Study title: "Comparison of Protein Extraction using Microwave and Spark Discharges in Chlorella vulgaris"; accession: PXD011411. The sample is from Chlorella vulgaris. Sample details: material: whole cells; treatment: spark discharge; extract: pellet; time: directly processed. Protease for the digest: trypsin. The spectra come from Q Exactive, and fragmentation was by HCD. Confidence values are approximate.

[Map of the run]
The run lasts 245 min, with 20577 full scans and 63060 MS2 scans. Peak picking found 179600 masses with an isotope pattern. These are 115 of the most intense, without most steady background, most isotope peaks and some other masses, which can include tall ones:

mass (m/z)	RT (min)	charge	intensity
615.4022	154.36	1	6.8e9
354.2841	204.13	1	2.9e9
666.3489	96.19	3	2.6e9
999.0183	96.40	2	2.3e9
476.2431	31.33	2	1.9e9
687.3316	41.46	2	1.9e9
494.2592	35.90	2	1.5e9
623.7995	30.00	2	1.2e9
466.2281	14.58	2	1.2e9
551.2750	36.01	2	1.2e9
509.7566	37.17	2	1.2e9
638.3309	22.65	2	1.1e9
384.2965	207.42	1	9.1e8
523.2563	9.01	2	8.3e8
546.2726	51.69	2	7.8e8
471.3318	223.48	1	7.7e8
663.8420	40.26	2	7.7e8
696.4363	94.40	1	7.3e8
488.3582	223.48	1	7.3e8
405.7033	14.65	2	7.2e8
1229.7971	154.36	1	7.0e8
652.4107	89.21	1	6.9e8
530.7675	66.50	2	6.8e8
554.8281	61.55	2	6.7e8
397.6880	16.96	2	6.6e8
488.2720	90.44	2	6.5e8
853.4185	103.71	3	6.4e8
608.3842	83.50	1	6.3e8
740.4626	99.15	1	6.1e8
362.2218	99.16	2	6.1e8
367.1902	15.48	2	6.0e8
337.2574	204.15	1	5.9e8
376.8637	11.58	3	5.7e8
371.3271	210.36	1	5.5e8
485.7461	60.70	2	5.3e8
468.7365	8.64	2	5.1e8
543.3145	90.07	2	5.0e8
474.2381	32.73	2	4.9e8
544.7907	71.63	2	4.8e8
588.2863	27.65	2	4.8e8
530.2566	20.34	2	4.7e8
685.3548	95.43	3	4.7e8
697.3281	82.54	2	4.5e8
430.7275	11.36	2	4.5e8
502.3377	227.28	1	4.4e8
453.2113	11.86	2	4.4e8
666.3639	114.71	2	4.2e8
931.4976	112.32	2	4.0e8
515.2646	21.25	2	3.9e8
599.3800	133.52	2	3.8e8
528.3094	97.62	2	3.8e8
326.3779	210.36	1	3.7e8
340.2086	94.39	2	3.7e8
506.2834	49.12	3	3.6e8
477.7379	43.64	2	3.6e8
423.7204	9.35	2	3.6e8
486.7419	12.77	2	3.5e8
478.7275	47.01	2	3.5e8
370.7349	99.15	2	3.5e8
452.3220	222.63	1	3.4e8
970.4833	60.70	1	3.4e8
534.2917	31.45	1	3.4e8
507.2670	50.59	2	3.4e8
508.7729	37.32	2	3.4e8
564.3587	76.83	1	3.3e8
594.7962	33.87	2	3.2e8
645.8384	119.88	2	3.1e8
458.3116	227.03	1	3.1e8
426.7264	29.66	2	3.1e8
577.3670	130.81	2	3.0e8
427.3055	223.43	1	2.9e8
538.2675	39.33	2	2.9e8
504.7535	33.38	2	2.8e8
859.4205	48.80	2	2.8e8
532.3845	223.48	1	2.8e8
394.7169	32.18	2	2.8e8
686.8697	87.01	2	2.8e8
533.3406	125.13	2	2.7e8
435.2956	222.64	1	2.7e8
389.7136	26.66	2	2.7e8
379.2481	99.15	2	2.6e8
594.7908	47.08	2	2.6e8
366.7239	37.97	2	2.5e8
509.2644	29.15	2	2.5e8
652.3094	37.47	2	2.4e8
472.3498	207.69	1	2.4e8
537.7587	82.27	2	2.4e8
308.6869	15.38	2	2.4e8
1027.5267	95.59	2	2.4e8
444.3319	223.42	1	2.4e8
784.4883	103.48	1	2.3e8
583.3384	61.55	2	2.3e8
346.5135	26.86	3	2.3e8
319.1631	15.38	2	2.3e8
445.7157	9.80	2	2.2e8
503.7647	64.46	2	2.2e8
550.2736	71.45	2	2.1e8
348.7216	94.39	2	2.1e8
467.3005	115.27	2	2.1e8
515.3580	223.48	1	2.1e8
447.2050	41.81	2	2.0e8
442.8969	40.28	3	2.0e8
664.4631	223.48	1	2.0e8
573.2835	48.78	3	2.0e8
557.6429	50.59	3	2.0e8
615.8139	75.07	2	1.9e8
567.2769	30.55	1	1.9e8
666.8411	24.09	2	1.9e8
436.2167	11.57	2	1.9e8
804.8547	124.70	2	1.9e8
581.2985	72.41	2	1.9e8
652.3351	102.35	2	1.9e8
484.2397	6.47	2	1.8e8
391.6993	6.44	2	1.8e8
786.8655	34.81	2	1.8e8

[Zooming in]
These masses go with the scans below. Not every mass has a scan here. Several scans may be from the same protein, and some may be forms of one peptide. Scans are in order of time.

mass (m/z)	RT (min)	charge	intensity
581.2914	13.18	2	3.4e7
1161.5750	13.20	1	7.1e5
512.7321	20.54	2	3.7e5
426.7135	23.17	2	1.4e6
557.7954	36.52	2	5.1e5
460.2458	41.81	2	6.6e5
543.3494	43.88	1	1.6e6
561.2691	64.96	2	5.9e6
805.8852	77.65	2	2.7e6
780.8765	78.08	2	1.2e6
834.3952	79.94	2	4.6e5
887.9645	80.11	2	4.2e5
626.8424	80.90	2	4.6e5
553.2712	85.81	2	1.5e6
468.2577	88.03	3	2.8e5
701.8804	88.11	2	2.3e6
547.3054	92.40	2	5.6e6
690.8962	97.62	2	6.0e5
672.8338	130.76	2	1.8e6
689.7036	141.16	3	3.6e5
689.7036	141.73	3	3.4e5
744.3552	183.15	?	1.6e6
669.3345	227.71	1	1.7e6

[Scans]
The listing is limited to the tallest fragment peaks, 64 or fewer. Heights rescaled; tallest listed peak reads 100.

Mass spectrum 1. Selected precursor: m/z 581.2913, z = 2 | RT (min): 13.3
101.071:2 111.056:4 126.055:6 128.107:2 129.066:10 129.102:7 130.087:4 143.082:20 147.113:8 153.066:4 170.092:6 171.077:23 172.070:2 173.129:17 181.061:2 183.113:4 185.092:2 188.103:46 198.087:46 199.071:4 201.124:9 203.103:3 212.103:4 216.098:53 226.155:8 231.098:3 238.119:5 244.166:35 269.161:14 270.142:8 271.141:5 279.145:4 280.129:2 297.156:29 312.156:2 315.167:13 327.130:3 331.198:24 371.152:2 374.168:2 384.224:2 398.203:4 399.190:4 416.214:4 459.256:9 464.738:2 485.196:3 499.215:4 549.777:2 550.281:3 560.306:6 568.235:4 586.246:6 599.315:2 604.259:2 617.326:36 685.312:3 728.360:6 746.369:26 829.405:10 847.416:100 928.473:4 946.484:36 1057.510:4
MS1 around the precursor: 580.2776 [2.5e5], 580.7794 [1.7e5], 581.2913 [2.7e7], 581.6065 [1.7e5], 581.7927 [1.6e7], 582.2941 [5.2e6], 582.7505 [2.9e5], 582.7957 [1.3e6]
Candidate sequences:
1. NTVTEGTGASPK (0.99)
Annotated peaks: 101.07 internal-GA-CO; 129.07 internal-GA; 129.10 y1-H2O+; 130.09 y1-NH3+; 147.11 y1+; 173.13 internal-TV-CO; 183.11 internal-TV-H2O; 185.09 internal-SP; 188.10 a2+; 198.09 b2-H2O+; 199.07 b2-NH3+; 201.12 internal-TV; 203.10 internal-TE-CO; 216.10 b2+; 226.16 y2-H2O+; 231.10 internal-TE; 244.17 y2+; 297.16 b3-H2O+; 315.17 b3+; 331.20 y3+; 384.22 y4-H2O+; 398.20 b4-H2O+; 399.19 b4-NH3+; 416.21 b4+; 459.26 y5+; 464.74 y10-H2O++; 560.31 y6+; 599.32 y7-H2O+; 617.33 y7+; 685.31 b7-H2O+; 728.36 y8-H2O+; 746.37 y8+; 829.41 y9-H2O+; 847.42 y9+; 928.47 y10-H2O+; 946.48 y10+

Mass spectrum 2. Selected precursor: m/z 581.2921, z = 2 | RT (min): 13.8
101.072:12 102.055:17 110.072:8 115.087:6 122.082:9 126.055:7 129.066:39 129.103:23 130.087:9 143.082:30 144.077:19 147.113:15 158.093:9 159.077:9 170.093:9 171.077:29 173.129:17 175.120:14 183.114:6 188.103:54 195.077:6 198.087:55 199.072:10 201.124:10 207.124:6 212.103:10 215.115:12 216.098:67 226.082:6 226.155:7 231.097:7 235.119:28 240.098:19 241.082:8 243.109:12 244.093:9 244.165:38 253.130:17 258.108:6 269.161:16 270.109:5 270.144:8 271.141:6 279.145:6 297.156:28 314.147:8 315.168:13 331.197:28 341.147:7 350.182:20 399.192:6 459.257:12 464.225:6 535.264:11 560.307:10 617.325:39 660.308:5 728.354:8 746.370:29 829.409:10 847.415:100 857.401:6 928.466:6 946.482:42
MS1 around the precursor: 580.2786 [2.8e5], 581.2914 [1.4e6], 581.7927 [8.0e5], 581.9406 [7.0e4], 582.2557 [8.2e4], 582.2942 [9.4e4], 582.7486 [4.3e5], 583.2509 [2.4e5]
The same precursor as scan 1. Shared peaks include scan 1's y2+, y3+, y5+, y6+, y7+, y8+, y9+ and y10+.
Candidate sequences:
1. NTVTEGTGASPK (0.99)
Annotated peaks: 101.07 internal-GA-CO; 102.06 immonium E; 129.07 internal-GA; 129.10 y1-H2O+; 130.09 y1-NH3+; 147.11 y1+; 159.08 internal-GT; 173.13 internal-TV-CO; 183.11 internal-TV-H2O; 188.10 a2+; 198.09 b2-H2O+; 199.07 b2-NH3+; 201.12 internal-TV; 216.10 b2+; 226.16 y2-H2O+; 231.10 internal-TE; 244.17 y2+; 297.16 b3-H2O+; 315.17 b3+; 331.20 y3+; 399.19 b4-NH3+; 459.26 y5+; 560.31 y6+; 617.33 y7+; 728.35 y8-H2O+; 746.37 y8+; 829.41 y9-H2O+; 847.42 y9+; 928.47 y10-H2O+; 946.48 y10+

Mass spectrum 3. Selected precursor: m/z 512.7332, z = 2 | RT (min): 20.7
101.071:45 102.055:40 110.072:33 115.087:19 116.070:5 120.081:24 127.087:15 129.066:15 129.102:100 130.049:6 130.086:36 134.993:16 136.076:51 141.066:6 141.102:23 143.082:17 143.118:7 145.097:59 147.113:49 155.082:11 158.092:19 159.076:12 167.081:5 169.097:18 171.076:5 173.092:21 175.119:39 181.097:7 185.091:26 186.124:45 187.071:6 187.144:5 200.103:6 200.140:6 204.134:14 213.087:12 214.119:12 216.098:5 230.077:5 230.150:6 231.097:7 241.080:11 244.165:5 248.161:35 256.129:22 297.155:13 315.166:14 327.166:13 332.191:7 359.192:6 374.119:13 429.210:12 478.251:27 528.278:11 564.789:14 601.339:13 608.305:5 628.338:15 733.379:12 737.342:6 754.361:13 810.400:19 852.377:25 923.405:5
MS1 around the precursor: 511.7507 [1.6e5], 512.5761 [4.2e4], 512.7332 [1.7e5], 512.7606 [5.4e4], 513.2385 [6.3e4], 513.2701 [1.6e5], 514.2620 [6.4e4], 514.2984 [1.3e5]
Candidate sequences:
1. TADEEFQGK (0.99)
Annotated peaks: 101.07 immonium Q; 102.06 immonium E; 120.08 immonium F; 129.10 y1-H2O+; 130.09 y1-NH3+; 145.10 a2+; 147.11 y1+; 155.08 b2-H2O+; 173.09 b2+; 186.12 y2-H2O+; 204.13 y2+; 315.17 y3-NH3+; 332.19 y3+; 374.12 internal-DEE; 608.31 y5+; 737.34 y6+; 852.38 y7+; 923.41 y8+

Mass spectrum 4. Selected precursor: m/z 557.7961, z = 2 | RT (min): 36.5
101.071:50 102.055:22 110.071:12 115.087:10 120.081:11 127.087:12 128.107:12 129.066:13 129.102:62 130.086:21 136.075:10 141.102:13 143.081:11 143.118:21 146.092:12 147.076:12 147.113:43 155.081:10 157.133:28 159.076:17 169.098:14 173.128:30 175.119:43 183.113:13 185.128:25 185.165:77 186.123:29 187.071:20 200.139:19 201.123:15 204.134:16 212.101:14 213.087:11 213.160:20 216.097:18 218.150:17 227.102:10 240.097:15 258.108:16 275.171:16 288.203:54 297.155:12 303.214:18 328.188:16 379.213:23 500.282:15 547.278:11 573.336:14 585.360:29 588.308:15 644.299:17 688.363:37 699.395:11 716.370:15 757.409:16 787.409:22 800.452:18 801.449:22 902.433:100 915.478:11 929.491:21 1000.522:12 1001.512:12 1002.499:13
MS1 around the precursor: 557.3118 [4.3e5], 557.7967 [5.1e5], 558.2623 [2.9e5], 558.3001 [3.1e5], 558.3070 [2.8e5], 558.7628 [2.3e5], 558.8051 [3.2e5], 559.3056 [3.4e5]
Candidate sequences:
1. LVDAQQGDLR (0.99)
Annotated peaks: 101.07 immonium Q; 175.12 y1+; 185.17 a2+; 213.16 b2+; 288.20 y2+; 328.19 b3+; 588.31 y5+; 716.37 y6+; 787.41 y7+; 902.43 y8+; 1001.51 y9+

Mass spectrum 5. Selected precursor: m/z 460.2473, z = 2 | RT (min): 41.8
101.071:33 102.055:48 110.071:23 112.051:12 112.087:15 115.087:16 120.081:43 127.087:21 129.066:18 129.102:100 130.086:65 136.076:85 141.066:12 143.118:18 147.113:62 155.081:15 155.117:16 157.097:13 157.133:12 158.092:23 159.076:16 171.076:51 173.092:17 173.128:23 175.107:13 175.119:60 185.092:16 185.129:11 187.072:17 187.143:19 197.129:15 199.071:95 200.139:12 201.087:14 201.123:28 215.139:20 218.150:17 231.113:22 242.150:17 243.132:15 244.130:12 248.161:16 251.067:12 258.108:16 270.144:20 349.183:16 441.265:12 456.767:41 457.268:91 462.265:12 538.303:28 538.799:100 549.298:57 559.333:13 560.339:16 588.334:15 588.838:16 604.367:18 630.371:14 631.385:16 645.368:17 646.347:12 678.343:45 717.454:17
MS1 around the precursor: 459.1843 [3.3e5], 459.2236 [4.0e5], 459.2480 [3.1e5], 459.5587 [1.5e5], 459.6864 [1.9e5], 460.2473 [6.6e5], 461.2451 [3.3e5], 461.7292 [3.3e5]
Candidate sequences:
1. GALESLSSR (0.99)
Annotated peaks: 101.07 a2+; 102.06 immonium E; 112.09 immonium R-NH3; 129.07 b2+; 158.09 y1-NH3+; 175.12 y1+; 242.15 b3+; 349.18 y3+; 462.27 y4+; 549.30 y5+; 678.34 y6+

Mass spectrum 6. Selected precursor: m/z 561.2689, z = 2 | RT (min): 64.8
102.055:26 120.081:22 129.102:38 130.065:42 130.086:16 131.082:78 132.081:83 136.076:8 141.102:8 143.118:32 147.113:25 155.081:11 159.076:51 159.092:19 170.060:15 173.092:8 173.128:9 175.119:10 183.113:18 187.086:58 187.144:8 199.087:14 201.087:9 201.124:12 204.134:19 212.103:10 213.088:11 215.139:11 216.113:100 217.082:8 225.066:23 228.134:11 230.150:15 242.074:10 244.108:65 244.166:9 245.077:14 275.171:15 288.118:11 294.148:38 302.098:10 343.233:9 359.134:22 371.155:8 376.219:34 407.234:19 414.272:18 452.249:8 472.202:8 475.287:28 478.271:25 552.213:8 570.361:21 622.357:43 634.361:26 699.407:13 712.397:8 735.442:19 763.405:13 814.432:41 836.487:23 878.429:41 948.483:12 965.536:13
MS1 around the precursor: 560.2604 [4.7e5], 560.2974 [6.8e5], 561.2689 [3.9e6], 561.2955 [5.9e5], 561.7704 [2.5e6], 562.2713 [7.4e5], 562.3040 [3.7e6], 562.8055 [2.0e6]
Candidate sequences:
1. GWDEGVALM(ox)K (0.99)
Annotated peaks: 102.06 immonium E; 129.10 y1-H2O+; 130.09 y1-NH3+; 147.11 y1+; 159.09 immonium W; 216.11 a2+; 228.13 internal-GVA; 230.15 y2-CH4SO+; 244.11 b2+; 294.15 y2+; 302.10 internal-DEG; 343.23 y3-CH4SO+; 359.13 b3+; 407.23 y3+; 414.27 y4-CH4SO+; 478.27 y4+; 570.36 y6-CH4SO+; 634.36 y6+; 699.41 y7-CH4SO+; 763.41 y7+; 814.43 y8-CH4SO+; 878.43 y8+

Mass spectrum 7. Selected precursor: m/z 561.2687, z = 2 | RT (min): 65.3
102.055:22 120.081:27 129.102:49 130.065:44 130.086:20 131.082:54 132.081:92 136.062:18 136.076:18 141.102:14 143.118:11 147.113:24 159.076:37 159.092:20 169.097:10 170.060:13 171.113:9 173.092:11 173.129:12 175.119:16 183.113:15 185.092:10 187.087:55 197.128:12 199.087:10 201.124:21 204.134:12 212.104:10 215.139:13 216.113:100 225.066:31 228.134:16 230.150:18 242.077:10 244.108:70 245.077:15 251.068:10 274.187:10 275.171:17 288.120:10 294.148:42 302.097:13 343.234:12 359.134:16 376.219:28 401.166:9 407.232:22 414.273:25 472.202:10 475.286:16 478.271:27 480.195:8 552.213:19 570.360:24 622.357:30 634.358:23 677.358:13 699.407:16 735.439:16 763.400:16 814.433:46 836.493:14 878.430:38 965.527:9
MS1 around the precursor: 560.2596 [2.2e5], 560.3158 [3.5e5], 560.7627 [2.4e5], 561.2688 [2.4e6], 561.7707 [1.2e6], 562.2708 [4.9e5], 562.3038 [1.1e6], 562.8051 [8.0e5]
The same precursor as scan 6. Recurring here: scan 6's b3+, y1+, y2+, y3+, y4+, y6+, y7+ and y8+.
Candidate sequences:
1. GWDEGVALM(ox)K (0.99)
Annotated peaks: 102.06 immonium E; 129.10 y1-H2O+; 130.09 y1-NH3+; 147.11 y1+; 159.09 immonium W; 216.11 a2+; 228.13 internal-GVA; 230.15 y2-CH4SO+; 244.11 b2+; 294.15 y2+; 302.10 internal-DEG; 343.23 y3-CH4SO+; 359.13 b3+; 401.17 internal-DEGV; 407.23 y3+; 414.27 y4-CH4SO+; 478.27 y4+; 570.36 y6-CH4SO+; 634.36 y6+; 699.41 y7-CH4SO+; 763.40 y7+; 814.43 y8-CH4SO+; 878.43 y8+

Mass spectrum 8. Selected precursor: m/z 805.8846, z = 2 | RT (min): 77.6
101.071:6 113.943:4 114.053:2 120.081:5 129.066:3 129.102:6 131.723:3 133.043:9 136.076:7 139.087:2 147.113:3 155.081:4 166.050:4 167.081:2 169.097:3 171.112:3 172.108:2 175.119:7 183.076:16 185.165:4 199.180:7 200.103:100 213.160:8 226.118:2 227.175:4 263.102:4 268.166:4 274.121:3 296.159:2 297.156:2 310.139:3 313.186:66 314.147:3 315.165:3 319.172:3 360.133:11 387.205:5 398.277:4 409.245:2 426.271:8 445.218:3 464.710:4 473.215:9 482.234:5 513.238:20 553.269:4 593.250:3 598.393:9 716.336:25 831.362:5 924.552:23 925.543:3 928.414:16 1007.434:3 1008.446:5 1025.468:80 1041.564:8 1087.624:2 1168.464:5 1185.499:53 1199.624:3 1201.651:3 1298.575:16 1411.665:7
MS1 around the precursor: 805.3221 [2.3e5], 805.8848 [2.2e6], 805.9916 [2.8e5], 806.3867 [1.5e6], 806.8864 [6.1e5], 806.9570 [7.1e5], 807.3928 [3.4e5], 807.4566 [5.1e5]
Candidate sequences:
1. AQLIC(cam)PPDYAYGSR (0.99)
Annotated peaks: 101.07 immonium Q; 133.04 immonium C(cam); 136.08 immonium Y; 172.11 a2+; 175.12 y1+; 183.08 b2-NH3+; 199.18 internal-LI-CO; 200.10 b2+; 227.18 internal-LI; 274.12 internal-IC(cam); 296.16 b3-NH3+; 310.14 internal-PPD; 313.19 b3+; 319.17 y3+; 387.21 internal-LIC(cam); 398.28 a4+; 409.25 b4-NH3+; 426.27 b4+; 464.71 y8++; 482.23 y4+; 513.24 y9++; 553.27 y5+; 593.25 y10++; 716.34 y6+; 831.36 y7+; 928.41 y8+; 1008.45 y9-NH3+; 1025.47 y9+; 1168.46 y10-NH3+; 1185.50 y10+; 1298.58 y11+; 1411.67 y12+

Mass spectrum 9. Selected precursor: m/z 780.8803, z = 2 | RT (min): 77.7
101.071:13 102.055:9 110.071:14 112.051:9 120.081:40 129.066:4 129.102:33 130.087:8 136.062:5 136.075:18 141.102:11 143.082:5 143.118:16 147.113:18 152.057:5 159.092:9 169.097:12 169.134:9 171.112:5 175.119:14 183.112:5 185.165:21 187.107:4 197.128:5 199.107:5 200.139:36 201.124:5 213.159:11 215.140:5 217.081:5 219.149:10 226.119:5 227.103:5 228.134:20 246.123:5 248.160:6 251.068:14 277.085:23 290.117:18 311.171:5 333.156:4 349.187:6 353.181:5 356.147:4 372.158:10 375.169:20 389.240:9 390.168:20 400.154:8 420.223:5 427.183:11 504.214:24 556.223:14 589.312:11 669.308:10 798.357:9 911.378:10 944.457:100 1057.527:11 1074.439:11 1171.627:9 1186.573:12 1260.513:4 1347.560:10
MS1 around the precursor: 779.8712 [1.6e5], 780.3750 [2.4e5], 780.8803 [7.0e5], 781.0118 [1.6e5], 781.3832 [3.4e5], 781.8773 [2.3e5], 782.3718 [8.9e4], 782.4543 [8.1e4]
Candidate sequences:
1. NLM(ox)EIPEEAELEK (0.99)
Annotated peaks: 102.06 immonium E; 129.10 y1-H2O+; 130.09 y1-NH3+; 147.11 y1+; 200.14 a2+; 228.13 b2+; 311.17 b3-CH4SO+; 356.15 internal-PEE; 372.16 internal-LM(ox)E-H2O; 375.17 b3+; 389.24 y3+; 390.17 internal-LM(ox)E; 427.18 internal-PEEA; 504.21 b4+; 556.22 internal-PEEAE; 589.31 y5+; 669.31 internal-PEEAEL; 944.46 y8+; 1057.53 y9+; 1186.57 y10+

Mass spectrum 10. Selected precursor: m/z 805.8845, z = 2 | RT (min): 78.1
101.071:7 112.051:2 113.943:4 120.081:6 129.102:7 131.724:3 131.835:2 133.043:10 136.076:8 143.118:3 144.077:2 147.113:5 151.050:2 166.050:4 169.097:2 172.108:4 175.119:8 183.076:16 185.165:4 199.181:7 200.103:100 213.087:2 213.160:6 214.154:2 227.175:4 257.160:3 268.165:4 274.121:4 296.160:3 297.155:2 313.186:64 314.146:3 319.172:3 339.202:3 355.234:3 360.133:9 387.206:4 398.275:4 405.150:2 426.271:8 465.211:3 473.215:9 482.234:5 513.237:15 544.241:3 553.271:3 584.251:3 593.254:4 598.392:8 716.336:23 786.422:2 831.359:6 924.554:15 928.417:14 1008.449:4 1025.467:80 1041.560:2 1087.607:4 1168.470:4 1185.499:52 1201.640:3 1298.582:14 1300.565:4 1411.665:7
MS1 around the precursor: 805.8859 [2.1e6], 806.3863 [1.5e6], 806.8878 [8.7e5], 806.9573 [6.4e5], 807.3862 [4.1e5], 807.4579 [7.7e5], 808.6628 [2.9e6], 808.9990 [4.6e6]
The same precursor as scan 8. Shared peaks include that scan's y7+, y8+, y9+, y9++, y10+, y10++, y11+ and y12+.
Candidate sequences:
1. AQLIC(cam)PPDYAYGSR (0.99)
Annotated peaks: 101.07 immonium Q; 133.04 immonium C(cam); 136.08 immonium Y; 172.11 a2+; 175.12 y1+; 183.08 b2-NH3+; 199.18 internal-LI-CO; 200.10 b2+; 213.09 internal-PD; 227.18 internal-LI; 274.12 internal-IC(cam); 296.16 b3-NH3+; 313.19 b3+; 319.17 y3+; 355.23 internal-QLI; 387.21 internal-LIC(cam); 398.28 a4+; 426.27 b4+; 465.21 y4-NH3+; 482.23 y4+; 513.24 y9++; 544.24 internal-PPDYA; 553.27 y5+; 584.25 y10-H2O++; 593.25 y10++; 716.34 y6+; 831.36 y7+; 928.42 y8+; 1008.45 y9-NH3+; 1025.47 y9+; 1168.47 y10-NH3+; 1185.50 y10+; 1298.58 y11+; 1411.67 y12+

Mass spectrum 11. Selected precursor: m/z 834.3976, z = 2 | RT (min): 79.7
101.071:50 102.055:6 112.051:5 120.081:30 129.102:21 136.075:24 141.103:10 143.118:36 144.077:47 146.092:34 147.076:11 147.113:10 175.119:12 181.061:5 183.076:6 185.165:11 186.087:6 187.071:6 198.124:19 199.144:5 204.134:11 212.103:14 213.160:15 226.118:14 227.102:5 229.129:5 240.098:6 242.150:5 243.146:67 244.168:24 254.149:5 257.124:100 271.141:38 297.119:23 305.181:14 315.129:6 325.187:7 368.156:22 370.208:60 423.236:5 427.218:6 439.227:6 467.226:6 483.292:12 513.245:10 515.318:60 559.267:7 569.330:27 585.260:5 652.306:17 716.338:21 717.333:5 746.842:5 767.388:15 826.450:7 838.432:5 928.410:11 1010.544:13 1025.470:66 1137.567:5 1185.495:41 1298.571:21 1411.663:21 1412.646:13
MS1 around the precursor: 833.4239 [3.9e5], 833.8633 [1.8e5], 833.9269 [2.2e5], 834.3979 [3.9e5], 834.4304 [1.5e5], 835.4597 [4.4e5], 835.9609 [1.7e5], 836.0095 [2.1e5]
Relative to scan 8, this peptide measures about 57.03 Da heavier. Recurring here: scan 8's y1+, y6+, y8+, y9+, y9++, y10+, y11+ and y12+. Moved by the same mass: scan 8's b2+ to 257.12, b3+ to 370.21, b4+ to 483.29.
Candidate sequences:
1. (cam)-AQLIC(cam)PPDYAYGSR (0.65)
Annotated peaks: 101.07 a1+; 136.08 immonium Y; 175.12 y1+; 229.13 a2+; 240.10 b2-NH3+; 257.12 b2+; 370.21 b3+; 483.29 b4+; 513.25 y9++; 716.34 y6+; 928.41 y8+; 1025.47 y9+; 1185.50 y10+; 1298.57 y11+; 1411.66 y12+

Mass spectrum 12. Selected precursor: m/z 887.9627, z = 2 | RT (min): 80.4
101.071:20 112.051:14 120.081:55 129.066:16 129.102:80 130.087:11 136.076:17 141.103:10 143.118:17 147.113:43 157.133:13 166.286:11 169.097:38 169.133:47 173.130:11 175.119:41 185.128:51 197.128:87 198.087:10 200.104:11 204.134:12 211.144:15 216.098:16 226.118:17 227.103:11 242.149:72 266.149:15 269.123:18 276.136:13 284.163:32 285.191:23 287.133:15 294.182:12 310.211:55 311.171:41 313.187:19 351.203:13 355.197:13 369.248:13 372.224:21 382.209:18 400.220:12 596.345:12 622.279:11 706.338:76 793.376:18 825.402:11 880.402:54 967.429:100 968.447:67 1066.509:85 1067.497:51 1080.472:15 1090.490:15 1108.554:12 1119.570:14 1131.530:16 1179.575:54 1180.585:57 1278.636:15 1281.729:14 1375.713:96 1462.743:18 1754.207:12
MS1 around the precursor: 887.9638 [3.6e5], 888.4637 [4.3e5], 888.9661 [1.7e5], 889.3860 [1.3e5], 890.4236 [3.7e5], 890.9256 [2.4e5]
Candidate sequences:
1. LAGASPVIVSSSPEEGFK (0.99)
Annotated peaks: 101.07 internal-AG-CO; 120.08 immonium F; 129.07 internal-AG; 129.10 y1-H2O+; 130.09 y1-NH3+; 147.11 y1+; 157.13 a2+; 169.13 internal-PV-CO; 185.13 b2+; 197.13 internal-PV; 198.09 internal-GAS-H2O; 200.10 internal-AGA; 216.10 internal-GAS; 227.10 internal-PE; 242.15 b3+; 266.15 internal-SPV-H2O; 284.16 internal-SPV; 285.19 a4+; 287.13 internal-AGAS; 294.18 y2+; 310.21 internal-PVI; 313.19 b4+; 351.20 y3+; 355.20 internal-ASPV; 372.22 a5+; 382.21 b5-H2O+; 400.22 b5+; 596.35 b7+; 706.34 y6+; 793.38 y7+; 880.40 y8+; 967.43 y9+; 1066.51 y10+; 1179.58 y11+; 1180.59 y11+ isotope; 1278.64 y12+; 1375.71 y13+; 1462.74 y14+

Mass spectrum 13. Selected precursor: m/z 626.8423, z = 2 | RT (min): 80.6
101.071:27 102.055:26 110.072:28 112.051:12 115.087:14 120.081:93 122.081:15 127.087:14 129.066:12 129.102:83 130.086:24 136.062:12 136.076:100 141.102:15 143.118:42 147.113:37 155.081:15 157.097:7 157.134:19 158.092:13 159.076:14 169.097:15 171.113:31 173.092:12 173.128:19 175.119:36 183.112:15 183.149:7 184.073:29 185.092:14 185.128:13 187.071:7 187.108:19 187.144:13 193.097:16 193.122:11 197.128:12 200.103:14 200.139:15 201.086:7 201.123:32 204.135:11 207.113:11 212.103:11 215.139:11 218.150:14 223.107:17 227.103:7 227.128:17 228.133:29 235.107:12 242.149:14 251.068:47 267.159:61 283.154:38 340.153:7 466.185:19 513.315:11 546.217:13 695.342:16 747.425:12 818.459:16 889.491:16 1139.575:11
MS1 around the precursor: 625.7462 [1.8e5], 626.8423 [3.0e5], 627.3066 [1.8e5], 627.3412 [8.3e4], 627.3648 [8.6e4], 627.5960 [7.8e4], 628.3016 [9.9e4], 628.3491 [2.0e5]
Candidate sequences:
1. ISYAASLDTLAK (0.99)
Annotated peaks: 129.10 y1-H2O+; 130.09 y1-NH3+; 136.08 immonium Y; 147.11 y1+; 173.13 a2+; 183.11 b2-H2O+; 200.14 y2-H2O+; 201.12 b2+; 218.15 y2+; 747.43 y7+; 818.46 y8+; 889.49 y9+

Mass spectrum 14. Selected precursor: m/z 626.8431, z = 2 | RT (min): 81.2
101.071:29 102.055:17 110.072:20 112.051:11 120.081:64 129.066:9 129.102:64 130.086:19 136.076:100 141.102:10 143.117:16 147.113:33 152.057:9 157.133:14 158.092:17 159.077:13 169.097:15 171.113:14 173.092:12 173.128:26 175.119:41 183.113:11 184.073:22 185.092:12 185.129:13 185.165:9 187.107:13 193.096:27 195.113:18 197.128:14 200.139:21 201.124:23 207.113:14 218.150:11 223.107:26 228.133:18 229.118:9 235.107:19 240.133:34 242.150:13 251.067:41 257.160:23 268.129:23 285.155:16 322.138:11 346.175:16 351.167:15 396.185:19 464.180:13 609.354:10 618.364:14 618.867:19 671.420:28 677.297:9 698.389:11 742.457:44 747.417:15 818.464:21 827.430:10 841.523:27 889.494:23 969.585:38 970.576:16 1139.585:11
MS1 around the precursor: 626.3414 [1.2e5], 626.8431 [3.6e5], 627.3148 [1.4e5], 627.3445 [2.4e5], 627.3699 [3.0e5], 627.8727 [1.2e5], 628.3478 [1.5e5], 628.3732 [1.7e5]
The same precursor as scan 13. Recurring here: scan 13's b2+, y1+, y2+, y7+, y8+ and y9+.
Candidate sequences:
1. ISYAASLDTLAK (0.99)
Annotated peaks: 129.10 y1-H2O+; 130.09 y1-NH3+; 136.08 immonium Y; 147.11 y1+; 173.13 a2+; 183.11 b2-H2O+; 200.14 y2-H2O+; 201.12 b2+; 218.15 y2+; 322.14 internal-SYA; 346.18 b3-H2O+; 747.42 y7+; 818.46 y8+; 889.49 y9+; 1139.59 y11+

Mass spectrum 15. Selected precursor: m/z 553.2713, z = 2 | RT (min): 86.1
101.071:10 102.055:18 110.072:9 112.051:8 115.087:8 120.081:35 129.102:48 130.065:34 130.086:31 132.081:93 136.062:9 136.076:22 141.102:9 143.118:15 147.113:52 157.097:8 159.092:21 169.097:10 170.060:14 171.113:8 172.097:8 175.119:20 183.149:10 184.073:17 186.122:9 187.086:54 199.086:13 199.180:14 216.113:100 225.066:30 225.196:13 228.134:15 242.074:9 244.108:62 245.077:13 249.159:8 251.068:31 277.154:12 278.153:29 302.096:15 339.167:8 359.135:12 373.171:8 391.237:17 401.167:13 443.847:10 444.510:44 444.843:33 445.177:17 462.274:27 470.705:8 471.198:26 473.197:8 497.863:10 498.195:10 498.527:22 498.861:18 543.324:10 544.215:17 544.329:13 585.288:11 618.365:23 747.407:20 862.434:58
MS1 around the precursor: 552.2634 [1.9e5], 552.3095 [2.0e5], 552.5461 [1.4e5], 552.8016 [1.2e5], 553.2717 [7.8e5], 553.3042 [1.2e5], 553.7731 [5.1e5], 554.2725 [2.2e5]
Relative to scan 7, the neutral mass is about 15.99 Da lighter. Recurring here: that scan's b2+, b3+ and y1+. Moved by the same mass: scan 7's y2+ to 278.15, y3+ to 391.24, y4+ to 462.27, y6+ to 618.37, y7+ to 747.41.
Candidate sequences:
1. GWDEGVALMK (0.99)
Annotated peaks: 102.06 immonium E; 129.10 y1-H2O+; 130.09 y1-NH3+; 147.11 y1+; 159.09 immonium W; 216.11 a2+; 228.13 internal-GVA; 244.11 b2+; 278.15 y2+; 302.10 internal-DEG; 359.14 b3+; 391.24 y3+; 401.17 internal-DEGV; 462.27 y4+; 618.37 y6+; 747.41 y7+; 862.43 y8+

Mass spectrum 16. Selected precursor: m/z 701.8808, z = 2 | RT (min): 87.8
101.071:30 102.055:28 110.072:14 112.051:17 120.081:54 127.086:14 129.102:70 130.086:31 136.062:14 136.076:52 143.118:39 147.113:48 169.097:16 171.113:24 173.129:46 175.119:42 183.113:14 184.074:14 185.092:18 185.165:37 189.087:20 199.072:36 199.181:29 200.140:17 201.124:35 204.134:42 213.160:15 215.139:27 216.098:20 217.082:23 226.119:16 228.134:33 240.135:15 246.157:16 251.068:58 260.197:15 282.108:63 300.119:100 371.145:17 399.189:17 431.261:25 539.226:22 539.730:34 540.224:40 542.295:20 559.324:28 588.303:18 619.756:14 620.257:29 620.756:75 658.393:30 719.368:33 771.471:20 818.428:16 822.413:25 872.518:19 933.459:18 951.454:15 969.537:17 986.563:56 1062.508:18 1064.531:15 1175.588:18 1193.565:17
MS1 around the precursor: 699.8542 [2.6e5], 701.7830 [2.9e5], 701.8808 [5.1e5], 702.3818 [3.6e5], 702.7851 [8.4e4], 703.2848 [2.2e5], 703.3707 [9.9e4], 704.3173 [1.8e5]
Candidate sequences:
1. DTTVNTLVQNIGK (0.99)
Annotated peaks: 101.07 immonium Q; 129.10 y1-H2O+; 130.09 y1-NH3+; 147.11 y1+; 189.09 a2+; 199.07 b2-H2O+; 204.13 y2+; 217.08 b2+; 300.12 b3-H2O+; 399.19 b4-H2O+; 431.26 y4+; 542.30 y5-NH3+; 559.32 y5+; 658.39 y6+; 771.47 y7+; 872.52 y8+; 969.54 y9-NH3+; 986.56 y9+

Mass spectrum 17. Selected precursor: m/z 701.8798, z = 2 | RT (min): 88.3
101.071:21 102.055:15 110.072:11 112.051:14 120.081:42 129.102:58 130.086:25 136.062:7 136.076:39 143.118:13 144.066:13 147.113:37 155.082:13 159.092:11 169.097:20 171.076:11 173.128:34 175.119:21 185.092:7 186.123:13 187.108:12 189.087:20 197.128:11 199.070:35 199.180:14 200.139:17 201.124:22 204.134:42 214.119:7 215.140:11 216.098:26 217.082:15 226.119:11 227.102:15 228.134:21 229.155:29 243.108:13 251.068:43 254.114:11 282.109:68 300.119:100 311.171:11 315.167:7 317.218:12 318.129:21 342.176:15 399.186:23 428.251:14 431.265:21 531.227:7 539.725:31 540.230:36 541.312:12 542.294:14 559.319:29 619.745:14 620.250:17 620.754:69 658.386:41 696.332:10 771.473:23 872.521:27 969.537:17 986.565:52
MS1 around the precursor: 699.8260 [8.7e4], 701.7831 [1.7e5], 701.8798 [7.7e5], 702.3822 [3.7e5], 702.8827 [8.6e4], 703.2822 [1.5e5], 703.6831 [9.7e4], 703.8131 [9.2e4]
Same precursor as scan 16. The peaks in common include that scan's y1+, y2+, y4+, y5+, y6+, y7+, y8+ and y9+.
Candidate sequences:
1. DTTVNTLVQNIGK (0.99)
Annotated peaks: 101.07 immonium Q; 129.10 y1-H2O+; 130.09 y1-NH3+; 147.11 y1+; 186.12 y2-H2O+; 187.11 y2-NH3+; 189.09 a2+; 199.07 b2-H2O+; 204.13 y2+; 217.08 b2+; 300.12 b3-H2O+; 315.17 internal-TVN; 317.22 y3+; 318.13 b3+; 342.18 internal-VQN; 399.19 b4-H2O+; 428.25 y8-NH3++; 431.27 y4+; 542.29 y5-NH3+; 559.32 y5+; 658.39 y6+; 771.47 y7+; 872.52 y8+; 969.54 y9-NH3+; 986.57 y9+

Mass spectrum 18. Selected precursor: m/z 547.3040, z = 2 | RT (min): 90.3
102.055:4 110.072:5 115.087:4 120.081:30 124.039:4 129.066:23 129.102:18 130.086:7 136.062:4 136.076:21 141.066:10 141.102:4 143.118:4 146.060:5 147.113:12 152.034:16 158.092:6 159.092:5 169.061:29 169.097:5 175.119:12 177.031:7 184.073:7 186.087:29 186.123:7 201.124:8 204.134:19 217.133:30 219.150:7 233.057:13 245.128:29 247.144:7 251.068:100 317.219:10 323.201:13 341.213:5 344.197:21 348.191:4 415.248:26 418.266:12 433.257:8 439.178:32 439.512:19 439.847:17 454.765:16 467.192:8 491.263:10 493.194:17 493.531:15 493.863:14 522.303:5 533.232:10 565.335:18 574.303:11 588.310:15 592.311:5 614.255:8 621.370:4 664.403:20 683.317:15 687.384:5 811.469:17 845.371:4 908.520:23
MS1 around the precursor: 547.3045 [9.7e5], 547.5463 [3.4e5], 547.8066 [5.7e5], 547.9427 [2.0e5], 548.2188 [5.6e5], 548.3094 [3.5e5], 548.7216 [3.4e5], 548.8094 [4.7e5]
Candidate sequences:
1. GQPFVFTIGK (0.99)
Annotated peaks: 120.08 immonium F; 129.10 y1-H2O+; 130.09 y1-NH3+; 147.11 y1+; 158.09 a2+; 169.06 b2-NH3+; 186.09 b2+; 186.12 y2-H2O+; 204.13 y2+; 317.22 y3+; 344.20 internal-PFV; 348.19 internal-VFT; 418.27 y4+; 454.77 y8++; 491.26 internal-PFVF; 565.34 y5+; 592.31 internal-PFVFT; 664.40 y6+; 811.47 y7+; 908.52 y8+

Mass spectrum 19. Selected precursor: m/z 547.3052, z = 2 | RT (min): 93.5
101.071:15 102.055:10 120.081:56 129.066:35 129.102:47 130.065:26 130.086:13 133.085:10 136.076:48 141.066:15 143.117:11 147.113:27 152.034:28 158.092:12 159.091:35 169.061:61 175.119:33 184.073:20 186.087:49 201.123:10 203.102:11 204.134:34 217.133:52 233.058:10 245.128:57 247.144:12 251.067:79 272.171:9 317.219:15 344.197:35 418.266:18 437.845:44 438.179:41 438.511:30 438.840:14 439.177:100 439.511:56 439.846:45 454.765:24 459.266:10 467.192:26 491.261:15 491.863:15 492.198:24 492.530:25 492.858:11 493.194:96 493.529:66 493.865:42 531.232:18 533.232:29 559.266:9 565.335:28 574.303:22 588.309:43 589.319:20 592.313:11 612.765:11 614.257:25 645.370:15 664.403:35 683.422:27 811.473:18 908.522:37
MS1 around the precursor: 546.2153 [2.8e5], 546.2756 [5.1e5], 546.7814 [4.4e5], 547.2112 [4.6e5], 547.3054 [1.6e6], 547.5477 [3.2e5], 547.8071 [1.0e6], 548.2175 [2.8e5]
The same precursor as scan 18, but 3 min later. The peaks in common include that scan's y2+, y3+, y4+, y5+, y6+, y7+, y8+ and y8++.
Candidate sequences:
1. GQPFVFTIGK (0.99)
Annotated peaks: 101.07 immonium Q; 120.08 immonium F; 129.10 y1-H2O+; 130.09 y1-NH3+; 147.11 y1+; 158.09 a2+; 169.06 b2-NH3+; 186.09 b2+; 204.13 y2+; 317.22 y3+; 344.20 internal-PFV; 418.27 y4+; 454.77 y8++; 565.34 y5+; 592.31 internal-PFVFT; 664.40 y6+; 811.47 y7+; 908.52 y8+

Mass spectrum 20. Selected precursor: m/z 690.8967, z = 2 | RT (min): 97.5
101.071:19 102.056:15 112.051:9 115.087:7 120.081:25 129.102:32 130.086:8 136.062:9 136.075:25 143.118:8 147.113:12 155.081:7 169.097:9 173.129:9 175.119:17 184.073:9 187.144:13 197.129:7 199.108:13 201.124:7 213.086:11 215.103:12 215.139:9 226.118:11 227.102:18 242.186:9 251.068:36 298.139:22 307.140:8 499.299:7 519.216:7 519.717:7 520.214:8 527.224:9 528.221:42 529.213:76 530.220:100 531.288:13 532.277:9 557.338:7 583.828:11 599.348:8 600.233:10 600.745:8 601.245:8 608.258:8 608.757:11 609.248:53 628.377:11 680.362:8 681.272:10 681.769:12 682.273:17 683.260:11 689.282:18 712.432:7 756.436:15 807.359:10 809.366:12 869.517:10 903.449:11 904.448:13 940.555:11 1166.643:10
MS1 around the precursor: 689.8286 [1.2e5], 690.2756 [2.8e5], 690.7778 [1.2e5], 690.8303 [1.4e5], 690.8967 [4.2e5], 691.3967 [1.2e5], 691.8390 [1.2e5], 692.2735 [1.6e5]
Candidate sequences:
1. LTPEALQAALTPR (0.90)
Annotated peaks: 101.07 immonium Q; 102.06 immonium E; 175.12 y1+; 187.14 a2+; 197.13 b2-H2O+; 215.14 b2+; 557.34 y5+; 583.83 y11++; 628.38 y6+; 756.44 y7+; 869.52 y8+; 940.56 y9+; 1166.64 y11+

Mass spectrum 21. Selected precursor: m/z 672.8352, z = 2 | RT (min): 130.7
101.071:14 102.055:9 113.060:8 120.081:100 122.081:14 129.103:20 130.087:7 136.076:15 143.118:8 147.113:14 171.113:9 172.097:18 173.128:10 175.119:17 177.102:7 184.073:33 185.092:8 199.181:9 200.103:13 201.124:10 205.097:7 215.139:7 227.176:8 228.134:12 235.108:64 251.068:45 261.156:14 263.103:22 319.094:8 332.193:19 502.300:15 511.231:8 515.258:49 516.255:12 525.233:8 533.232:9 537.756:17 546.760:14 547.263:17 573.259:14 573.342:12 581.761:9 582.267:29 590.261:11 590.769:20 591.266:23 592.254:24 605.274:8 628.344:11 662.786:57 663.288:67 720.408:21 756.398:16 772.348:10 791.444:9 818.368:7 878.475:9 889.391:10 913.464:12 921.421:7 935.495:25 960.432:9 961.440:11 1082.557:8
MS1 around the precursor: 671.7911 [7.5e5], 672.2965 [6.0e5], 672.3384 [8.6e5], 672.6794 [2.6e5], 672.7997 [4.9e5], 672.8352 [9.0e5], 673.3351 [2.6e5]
Candidate sequences:
1. DFFGSAFAGLAGGK (0.99)
Annotated peaks: 120.08 immonium F; 129.10 y1-H2O+; 130.09 y1-NH3+; 147.11 y1+; 235.11 a2+; 261.16 y3+; 263.10 b2+; 332.19 y4+; 502.30 y6+; 573.34 y7+; 720.41 y8+; 791.44 y9+; 878.48 y10+; 935.50 y11+; 1082.56 y12+

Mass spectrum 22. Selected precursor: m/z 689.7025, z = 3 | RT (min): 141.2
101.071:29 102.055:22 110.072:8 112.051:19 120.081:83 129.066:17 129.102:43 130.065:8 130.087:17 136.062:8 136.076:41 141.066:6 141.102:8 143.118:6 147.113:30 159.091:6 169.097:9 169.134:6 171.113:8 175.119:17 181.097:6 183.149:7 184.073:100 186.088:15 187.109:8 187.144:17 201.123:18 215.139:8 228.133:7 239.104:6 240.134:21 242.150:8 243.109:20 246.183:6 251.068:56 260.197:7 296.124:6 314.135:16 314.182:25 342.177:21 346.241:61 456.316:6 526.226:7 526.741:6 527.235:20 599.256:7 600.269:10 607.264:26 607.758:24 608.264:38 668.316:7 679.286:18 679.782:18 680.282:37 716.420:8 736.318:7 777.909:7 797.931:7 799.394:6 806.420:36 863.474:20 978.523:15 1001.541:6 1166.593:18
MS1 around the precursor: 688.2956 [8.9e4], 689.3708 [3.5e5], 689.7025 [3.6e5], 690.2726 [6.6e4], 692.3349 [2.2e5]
Candidate sequences:
1. GAGGVIGPNETLHFDVELLK with an M+1 precursor (0.99)
Annotated peaks: 101.07 a2+; 102.06 immonium E; 110.07 immonium H; 120.08 immonium F; 129.07 b2+; 129.10 y1-H2O+; 130.09 y1-NH3+; 147.11 y1+; 186.09 b3+; 187.14 y3++; 243.11 b4+; 260.20 y2+; 314.18 a5+; 342.18 b5+; 716.42 y6+; 777.91 y13++; 806.42 y14++

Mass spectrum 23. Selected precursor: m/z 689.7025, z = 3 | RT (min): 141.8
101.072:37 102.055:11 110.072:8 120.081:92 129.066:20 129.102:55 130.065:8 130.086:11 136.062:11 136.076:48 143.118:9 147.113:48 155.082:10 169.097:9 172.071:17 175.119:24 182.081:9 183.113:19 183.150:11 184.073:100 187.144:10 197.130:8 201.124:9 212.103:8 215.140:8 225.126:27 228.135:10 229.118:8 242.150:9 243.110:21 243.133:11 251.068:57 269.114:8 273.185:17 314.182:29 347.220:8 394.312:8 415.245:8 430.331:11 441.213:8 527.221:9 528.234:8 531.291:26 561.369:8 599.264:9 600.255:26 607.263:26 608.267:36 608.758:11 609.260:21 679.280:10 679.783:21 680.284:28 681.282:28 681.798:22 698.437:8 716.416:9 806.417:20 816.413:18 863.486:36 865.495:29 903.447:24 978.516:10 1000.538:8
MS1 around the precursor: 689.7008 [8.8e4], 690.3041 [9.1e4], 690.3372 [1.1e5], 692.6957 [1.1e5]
Candidate sequences:
1. GAGGVIGPNETLHFDVELLK with an M+1 precursor (0.90)
Annotated peaks: 101.07 a2+; 102.06 immonium E; 110.07 immonium H; 120.08 immonium F; 129.07 b2+; 129.10 y1-H2O+; 130.09 y1-NH3+; 147.11 y1+; 187.14 y3++; 243.11 b4+; 716.42 y6+; 806.42 y14++; 863.49 y7+; 1000.54 y8+

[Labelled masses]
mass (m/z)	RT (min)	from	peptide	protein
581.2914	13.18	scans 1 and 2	NTVTEGTGASPK	peptidylprolyl isomerase (A0A9D4YXF9)
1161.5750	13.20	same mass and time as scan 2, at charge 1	NTVTEGTGASPK	peptidylprolyl isomerase (A0A9D4YXF9)
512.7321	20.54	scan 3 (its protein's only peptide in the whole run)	TADEEFQGK	acyl-CoA oxidase (A0A9D4TGH3) (rests on one peptide)
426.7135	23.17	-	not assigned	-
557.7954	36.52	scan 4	LVDAQQGDLR	Uncharacterized protein (A0A9D4YV91)
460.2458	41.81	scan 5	GALESLSSR	Uncharacterized protein (A0A9D4YV91)
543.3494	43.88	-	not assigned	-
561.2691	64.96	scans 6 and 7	GWDEGVALM(ox)K	peptidylprolyl isomerase (A0A9D4YXF9)
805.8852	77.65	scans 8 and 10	AQLIC(cam)PPDYAYGSR	peptidylprolyl isomerase (A0A9D4YXF9)
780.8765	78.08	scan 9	NLM(ox)EIPEEAELEK	Uncharacterized protein (A0A9D4TM56)
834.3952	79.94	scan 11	(cam)-AQLIC(cam)PPDYAYGSR (uncertain)	peptidylprolyl isomerase (A0A9D4YXF9), if the peptide is right
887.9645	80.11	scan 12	LAGASPVIVSSSPEEGFK	Aminotransferase class I/classII large domain-containing protein (A0A9D4TSH0)
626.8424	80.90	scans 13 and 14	ISYAASLDTLAK	Aminotransferase class I/classII large domain-containing protein (A0A9D4TSH0)
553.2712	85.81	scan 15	GWDEGVALMK	peptidylprolyl isomerase (A0A9D4YXF9)
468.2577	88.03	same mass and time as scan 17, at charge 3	DTTVNTLVQNIGK	Uncharacterized protein (A0A9D4TM56)
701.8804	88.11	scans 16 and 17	DTTVNTLVQNIGK	Uncharacterized protein (A0A9D4TM56)
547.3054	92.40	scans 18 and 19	GQPFVFTIGK	peptidylprolyl isomerase (A0A9D4YXF9)
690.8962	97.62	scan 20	LTPEALQAALTPR	Aminotransferase class I/classII large domain-containing protein (A0A9D4TSH0)
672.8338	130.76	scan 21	DFFGSAFAGLAGGK	Uncharacterized protein (A0A9D4TM56)
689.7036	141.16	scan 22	GAGGVIGPNETLHFDVELLK with an M+1 precursor	peptidylprolyl isomerase (A0A9D4YXF9)
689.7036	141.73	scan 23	GAGGVIGPNETLHFDVELLK with an M+1 precursor	peptidylprolyl isomerase (A0A9D4YXF9)
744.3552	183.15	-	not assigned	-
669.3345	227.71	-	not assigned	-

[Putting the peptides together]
- Scans 1, 2, 6, 7, 8, 10, 15, 18, 19, 22 and 23: 5 peptides of peptidylprolyl isomerase (D9Q98_010603, A0A9D4YXF9). These scans cover residues 7-18, 44-53, 59-68 and 73-106 of its 108 residues. Scan 11 may belong here too.
- Scans 4 and 5: 2 peptides of Uncharacterized protein (D9Q98_006370, A0A9D4YV91). These scans cover residues 646-655 and 680-688 of its 743 residues.
- Scans 9, 16, 17 and 21: 3 peptides of Uncharacterized protein (D9Q98_005498, A0A9D4TM56). These scans cover residues 113-125, 171-183 and 191-204 of its 206 residues.
- Scans 12, 13, 14 and 20: 3 peptides of Aminotransferase class I/classII large domain-containing protein (D9Q98_003362, A0A9D4TSH0). These scans cover residues 178-208 and 424-435 of its 452 residues.